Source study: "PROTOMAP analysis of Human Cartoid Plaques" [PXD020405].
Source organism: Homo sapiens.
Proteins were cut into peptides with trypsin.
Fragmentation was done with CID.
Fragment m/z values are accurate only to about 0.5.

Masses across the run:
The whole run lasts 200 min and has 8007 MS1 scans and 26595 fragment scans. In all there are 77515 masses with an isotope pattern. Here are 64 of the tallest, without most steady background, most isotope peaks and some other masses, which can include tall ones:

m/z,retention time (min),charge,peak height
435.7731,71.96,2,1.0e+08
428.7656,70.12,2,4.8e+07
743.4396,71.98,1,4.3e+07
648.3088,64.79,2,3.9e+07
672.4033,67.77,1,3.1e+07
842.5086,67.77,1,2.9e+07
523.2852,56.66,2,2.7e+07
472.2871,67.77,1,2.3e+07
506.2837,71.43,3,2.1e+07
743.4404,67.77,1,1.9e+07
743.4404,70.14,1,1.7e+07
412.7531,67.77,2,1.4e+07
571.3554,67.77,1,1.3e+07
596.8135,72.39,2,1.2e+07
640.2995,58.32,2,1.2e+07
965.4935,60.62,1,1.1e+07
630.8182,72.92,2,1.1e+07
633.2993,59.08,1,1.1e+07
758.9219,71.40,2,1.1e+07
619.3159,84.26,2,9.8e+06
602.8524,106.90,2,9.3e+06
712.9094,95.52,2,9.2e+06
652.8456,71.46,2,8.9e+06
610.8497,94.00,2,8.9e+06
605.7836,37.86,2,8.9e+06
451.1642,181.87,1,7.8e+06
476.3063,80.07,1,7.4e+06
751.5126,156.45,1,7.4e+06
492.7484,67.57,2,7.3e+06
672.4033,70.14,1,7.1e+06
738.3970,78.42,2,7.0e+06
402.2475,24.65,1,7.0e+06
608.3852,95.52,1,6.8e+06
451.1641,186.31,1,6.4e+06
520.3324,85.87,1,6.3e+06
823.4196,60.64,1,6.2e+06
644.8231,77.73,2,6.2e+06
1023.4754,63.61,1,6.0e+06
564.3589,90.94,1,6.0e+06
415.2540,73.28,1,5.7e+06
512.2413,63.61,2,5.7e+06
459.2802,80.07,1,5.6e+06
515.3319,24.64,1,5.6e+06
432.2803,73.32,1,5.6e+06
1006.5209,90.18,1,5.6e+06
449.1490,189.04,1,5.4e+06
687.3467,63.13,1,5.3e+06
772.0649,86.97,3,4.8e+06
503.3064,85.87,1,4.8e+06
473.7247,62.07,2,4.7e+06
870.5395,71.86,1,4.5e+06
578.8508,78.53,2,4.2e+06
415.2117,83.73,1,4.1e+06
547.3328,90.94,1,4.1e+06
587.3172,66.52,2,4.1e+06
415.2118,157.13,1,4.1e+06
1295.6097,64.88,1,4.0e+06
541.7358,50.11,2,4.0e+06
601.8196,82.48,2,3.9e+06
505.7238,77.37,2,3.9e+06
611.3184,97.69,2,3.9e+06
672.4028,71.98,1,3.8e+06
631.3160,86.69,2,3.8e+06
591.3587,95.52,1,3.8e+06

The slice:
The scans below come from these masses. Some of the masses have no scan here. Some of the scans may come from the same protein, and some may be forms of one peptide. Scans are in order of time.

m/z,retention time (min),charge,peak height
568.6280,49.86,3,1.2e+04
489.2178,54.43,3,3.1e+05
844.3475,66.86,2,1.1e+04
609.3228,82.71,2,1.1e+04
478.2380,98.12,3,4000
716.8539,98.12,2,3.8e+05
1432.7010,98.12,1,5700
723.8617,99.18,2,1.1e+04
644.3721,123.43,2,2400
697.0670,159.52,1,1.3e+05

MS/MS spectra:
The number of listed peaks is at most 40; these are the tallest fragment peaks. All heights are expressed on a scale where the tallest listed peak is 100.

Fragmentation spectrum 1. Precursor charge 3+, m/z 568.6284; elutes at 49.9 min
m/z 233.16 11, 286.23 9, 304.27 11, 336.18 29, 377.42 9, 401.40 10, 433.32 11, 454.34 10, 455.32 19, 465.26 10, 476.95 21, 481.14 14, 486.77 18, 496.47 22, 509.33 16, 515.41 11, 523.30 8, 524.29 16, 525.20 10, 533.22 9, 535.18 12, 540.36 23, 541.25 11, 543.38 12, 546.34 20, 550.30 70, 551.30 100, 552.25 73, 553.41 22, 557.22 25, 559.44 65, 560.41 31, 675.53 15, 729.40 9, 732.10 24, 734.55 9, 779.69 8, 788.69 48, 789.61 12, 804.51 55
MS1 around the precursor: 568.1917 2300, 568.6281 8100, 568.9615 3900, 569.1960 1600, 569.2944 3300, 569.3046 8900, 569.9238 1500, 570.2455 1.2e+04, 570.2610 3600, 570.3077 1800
Assignment: KIEQVDKEDEITEK [almost certain, 98%]
Ion assignments: 734.55 y6+; 496.47 y8++; 732.10 y12++; 788.69 y13++; 543.38 b9++; 476.95 b8-H2O++ or b12+++; 779.69 b13++ or y13-H2O++

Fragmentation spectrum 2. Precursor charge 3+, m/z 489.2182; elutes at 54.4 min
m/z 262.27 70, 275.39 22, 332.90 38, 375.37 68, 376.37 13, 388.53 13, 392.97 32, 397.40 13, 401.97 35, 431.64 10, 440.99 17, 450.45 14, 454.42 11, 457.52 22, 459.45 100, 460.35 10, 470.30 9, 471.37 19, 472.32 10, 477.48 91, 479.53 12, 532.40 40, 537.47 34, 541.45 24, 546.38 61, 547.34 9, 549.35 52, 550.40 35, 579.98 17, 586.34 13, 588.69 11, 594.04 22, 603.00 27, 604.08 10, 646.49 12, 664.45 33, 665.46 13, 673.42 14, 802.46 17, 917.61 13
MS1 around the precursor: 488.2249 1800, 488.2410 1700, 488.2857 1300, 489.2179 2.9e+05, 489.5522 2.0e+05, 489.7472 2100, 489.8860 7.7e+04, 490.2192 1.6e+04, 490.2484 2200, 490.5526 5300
Assignment: (ac)-M(ox)EGGGKPNSSSNSR [highly likely, 90%]
Ion assignments: 262.27 y2+; 603.00 b12++; 646.49 b13++

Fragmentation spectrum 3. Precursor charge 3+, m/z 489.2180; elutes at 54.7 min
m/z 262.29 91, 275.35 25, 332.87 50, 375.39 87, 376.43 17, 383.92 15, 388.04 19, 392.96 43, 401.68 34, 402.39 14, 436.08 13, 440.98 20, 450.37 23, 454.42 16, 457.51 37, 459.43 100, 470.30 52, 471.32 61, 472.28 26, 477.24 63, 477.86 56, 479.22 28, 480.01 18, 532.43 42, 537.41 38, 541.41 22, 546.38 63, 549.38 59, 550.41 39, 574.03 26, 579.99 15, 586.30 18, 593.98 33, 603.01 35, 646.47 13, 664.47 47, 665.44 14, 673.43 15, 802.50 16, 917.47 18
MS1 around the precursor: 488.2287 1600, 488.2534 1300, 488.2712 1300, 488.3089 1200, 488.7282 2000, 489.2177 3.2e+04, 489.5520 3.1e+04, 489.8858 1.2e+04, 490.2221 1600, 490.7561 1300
Same precursor as scan 2 and at about the same time. Shared peaks include that scan's b12++, b13++ and y2+.
Assignment: (ac)-M(ox)EGGGKPNSSSNSR [highly likely, 90%]
Ion assignments: 262.29 y2+; 603.01 b12++; 646.47 b13++

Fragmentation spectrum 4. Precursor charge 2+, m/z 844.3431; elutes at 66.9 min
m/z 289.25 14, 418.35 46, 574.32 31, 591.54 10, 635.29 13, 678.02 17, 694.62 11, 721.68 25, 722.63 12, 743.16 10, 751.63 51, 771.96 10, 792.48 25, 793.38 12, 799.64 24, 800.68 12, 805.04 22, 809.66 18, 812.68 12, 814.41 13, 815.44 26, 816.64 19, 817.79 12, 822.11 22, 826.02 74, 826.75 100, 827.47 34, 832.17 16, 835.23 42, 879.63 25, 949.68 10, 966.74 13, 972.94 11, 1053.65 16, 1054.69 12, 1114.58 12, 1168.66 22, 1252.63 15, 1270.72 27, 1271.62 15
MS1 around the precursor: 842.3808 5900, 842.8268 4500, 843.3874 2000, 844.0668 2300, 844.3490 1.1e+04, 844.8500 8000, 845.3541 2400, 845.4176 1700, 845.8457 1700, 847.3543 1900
Assignment: DAFGEDSSSAM(ox)GVENR [highly likely, 90%]
Ion assignments: 289.25 y2+; 418.35 y3+; 574.32 y5+; 721.68 y6+; 792.48 y7+; 879.63 y8+; 966.74 y9+; 1053.65 y10+; 1168.66 y11+; 678.02 y13++; 751.63 y14++; 635.29 b6+; 809.66 b8+; 1114.58 b11+; 1270.72 b13+; 1252.63 b13-H2O+; 949.68 b10-H2O+ or y9-NH3+; 835.23 parent-H2O++; 722.63 y6+ 13C; 793.38 y7+ 13C; 1054.69 y10+ 13C; 1271.62 b13+ 13C

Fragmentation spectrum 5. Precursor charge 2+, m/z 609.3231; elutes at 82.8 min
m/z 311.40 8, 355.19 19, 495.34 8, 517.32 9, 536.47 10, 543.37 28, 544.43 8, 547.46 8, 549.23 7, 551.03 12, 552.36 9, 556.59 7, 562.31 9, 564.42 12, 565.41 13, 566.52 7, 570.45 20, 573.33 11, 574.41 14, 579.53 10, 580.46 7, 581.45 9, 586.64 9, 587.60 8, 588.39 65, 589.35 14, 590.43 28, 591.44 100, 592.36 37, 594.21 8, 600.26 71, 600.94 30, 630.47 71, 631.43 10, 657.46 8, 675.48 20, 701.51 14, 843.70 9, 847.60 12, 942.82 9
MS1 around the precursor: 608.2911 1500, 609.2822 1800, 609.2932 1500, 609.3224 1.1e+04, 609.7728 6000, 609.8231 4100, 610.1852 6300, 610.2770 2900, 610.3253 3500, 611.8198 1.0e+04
Assignment: GISTSAASPAVGTV [highly likely, 85%]
Ion assignments: 543.37 y6+; 630.47 y7+; 701.51 y8+; 517.32 b6+; 588.39 b7+; 675.48 b8+; 570.45 b7-H2O+; 657.46 b8-H2O+; 600.26 parent-H2O++; 544.43 y6+ 13C; 589.35 b7+ 13C; 631.43 y7+ 13C

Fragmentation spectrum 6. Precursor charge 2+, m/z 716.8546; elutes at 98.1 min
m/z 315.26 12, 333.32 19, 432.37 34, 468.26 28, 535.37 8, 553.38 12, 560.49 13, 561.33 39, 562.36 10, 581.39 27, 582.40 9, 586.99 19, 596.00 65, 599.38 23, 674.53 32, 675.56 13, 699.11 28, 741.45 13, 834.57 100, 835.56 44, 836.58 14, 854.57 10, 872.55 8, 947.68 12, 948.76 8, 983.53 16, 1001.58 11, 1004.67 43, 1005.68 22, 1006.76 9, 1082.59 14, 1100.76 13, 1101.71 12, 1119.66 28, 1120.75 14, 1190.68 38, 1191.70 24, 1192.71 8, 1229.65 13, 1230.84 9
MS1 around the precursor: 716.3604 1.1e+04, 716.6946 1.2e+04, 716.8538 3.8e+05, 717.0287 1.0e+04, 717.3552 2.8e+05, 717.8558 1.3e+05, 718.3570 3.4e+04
Assignment: EIADGLC(cam)LEVEGK [almost certain, 99%]
Ion assignments: 333.32 y3+; 432.37 y4+; 561.33 y5+; 674.53 y6+; 834.57 y7+; 947.68 y8+; 1004.67 y9+; 1119.66 y10+; 560.49 y10++; 1190.68 y11+; 596.00 y11++; 599.38 b6+; 872.55 b8+; 1001.58 b9+; 1100.76 b10+; 1229.65 b11+; 315.26 y3-H2O+; 468.26 b5-H2O+; 581.39 b6-H2O+; 741.45 b7-H2O+; 854.57 b8-H2O+; 983.53 b9-H2O+; 1082.59 b10-H2O+; 562.36 y5+ 13C; 582.40 b6-H2O+ 13C; 675.56 y6+ 13C; 835.56 y7+ 13C; 948.76 y8+ 13C; 1005.68 y9+ 13C; 1120.75 y10+ 13C; 1191.70 y11+ 13C; 1230.84 b11+ 13C

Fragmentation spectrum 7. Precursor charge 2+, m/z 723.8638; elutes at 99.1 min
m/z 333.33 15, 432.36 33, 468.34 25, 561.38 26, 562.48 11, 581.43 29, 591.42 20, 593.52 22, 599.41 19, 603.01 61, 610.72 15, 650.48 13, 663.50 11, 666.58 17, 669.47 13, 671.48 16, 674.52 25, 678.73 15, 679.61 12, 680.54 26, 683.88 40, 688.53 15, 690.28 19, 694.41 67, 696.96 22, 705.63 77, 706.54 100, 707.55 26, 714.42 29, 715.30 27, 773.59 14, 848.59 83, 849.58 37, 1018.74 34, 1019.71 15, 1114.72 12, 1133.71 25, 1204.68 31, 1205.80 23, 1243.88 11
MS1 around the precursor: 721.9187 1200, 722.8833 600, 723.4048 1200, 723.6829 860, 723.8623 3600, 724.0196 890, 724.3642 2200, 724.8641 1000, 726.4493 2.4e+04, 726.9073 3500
Compared with scan 6, the neutral mass is about 14.02 Da heavier. The peaks in common include that scan's b6+, y3+, y4+, y5+ and y6+. Shifted by that mass: scan 6's b10+ to 1114.72, y7+ to 848.59, y9+ to 1018.74, y10+ to 1133.71, y11+ to 1204.68.
Assignment: EIADGLC(pam)LEVEGK [highly likely, 90%]
Ion assignments: 333.33 y3+; 432.36 y4+; 561.38 y5+; 674.52 y6+; 848.59 y7+; 1018.74 y9+; 1133.71 y10+; 1204.68 y11+; 603.01 y11++; 599.41 b6+; 773.59 b7+; 1114.72 b10+; 650.48 y12-H2O++; 468.34 b5-H2O+; 581.43 b6-H2O+; 562.48 y5+ 13C; 849.58 y7+ 13C; 1019.71 y9+ 13C; 1205.80 y11+ 13C

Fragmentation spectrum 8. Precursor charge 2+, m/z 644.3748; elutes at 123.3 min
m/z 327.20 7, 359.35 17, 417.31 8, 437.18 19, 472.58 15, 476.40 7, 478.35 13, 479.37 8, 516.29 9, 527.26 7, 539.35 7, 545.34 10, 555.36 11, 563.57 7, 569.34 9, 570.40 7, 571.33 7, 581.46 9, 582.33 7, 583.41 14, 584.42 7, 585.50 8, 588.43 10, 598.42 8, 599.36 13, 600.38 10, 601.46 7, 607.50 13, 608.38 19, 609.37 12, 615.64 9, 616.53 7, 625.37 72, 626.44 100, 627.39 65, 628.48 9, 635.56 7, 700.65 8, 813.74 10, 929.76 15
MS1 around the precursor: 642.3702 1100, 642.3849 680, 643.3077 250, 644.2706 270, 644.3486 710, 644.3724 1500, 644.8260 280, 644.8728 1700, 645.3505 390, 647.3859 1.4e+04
Assignment: TM(ox)LLLDILPSR [highly likely, 90%]
Ion assignments: 359.35 y3+; 472.58 y4+; 585.50 y5+; 700.65 y6+; 813.74 y7+; 588.43 b5+; 929.76 b8+; 635.56 parent-H2O++

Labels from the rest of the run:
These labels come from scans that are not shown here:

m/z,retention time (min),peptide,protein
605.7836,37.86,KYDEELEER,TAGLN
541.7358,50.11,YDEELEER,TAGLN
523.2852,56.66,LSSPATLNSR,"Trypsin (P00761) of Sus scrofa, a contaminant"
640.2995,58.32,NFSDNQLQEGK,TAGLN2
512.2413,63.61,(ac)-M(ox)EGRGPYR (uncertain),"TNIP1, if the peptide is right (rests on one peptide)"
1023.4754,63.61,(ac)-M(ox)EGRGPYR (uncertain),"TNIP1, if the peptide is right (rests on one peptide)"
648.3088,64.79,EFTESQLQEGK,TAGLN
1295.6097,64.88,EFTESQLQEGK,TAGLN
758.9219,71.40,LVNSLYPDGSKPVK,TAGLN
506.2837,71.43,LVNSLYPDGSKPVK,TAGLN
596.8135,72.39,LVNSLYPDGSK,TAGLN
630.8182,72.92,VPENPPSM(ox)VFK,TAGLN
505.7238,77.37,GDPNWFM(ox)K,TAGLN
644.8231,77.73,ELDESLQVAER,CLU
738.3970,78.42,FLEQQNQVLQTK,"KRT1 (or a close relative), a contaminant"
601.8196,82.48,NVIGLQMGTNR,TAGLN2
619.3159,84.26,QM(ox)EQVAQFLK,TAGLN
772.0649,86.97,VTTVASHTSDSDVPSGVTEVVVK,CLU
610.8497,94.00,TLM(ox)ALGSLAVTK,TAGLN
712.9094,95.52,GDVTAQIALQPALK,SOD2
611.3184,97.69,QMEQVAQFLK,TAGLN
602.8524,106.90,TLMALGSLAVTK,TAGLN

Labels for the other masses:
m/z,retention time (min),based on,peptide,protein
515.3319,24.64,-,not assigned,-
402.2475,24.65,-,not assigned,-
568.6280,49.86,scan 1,KIEQVDKEDEITEK,NOP58
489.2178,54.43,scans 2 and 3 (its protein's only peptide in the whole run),(ac)-M(ox)EGGGKPNSSSNSR,HCN1 (rests on one peptide)
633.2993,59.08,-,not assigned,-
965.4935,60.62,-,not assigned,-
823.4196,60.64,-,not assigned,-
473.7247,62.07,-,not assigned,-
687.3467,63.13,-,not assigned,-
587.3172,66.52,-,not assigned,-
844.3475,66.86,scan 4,DAFGEDSSSAM(ox)GVENR,NOP58
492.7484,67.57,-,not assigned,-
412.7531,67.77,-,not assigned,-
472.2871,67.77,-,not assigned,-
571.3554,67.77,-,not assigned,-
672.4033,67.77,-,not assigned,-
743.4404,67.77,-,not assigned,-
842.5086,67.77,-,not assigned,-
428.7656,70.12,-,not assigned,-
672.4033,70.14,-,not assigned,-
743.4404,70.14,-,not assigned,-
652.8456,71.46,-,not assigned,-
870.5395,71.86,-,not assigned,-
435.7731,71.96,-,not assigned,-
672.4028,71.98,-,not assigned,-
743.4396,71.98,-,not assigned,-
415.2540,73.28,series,"likely a PEG-type polymer or detergent, in a series with steps of C2H4O",-
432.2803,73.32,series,"likely a PEG-type polymer or detergent, in a series with steps of C2H4O",-
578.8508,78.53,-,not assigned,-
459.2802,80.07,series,"likely a PEG-type polymer or detergent, in a series with steps of C2H4O",-
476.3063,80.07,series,"likely a PEG-type polymer or detergent, in a series with steps of C2H4O",-
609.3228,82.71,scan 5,GISTSAASPAVGTV,APOB
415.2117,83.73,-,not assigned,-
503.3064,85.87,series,"likely a PEG-type polymer or detergent, in a series with steps of C2H4O",-
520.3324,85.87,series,"likely a PEG-type polymer or detergent, in a series with steps of C2H4O",-
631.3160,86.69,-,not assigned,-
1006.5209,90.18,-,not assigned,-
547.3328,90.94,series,"likely a PEG-type polymer or detergent, in a series with steps of C2H4O",-
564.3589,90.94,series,"likely a PEG-type polymer or detergent, in a series with steps of C2H4O",-
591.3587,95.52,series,"likely a PEG-type polymer or detergent, in a series with steps of C2H4O",-
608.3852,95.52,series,"likely a PEG-type polymer or detergent, in a series with steps of C2H4O",-
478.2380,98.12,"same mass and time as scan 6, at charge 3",EIADGLC(cam)LEVEGK,TPT1
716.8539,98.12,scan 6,EIADGLC(cam)LEVEGK,TPT1
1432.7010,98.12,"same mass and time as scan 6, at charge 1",EIADGLC(cam)LEVEGK,TPT1
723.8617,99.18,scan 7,EIADGLC(pam)LEVEGK,TPT1
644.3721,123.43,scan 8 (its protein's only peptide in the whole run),TM(ox)LLLDILPSR,CRADD (rests on one peptide)
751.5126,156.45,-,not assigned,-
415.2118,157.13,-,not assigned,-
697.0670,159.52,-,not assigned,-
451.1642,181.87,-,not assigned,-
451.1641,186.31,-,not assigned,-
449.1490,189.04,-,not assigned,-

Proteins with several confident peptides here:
- Scans 1 and 4: 2 peptides of Nucleolar protein 58 (NOP58, Q9Y2X3). These scans cover residues 373-388 and 444-457 of its 529 residues.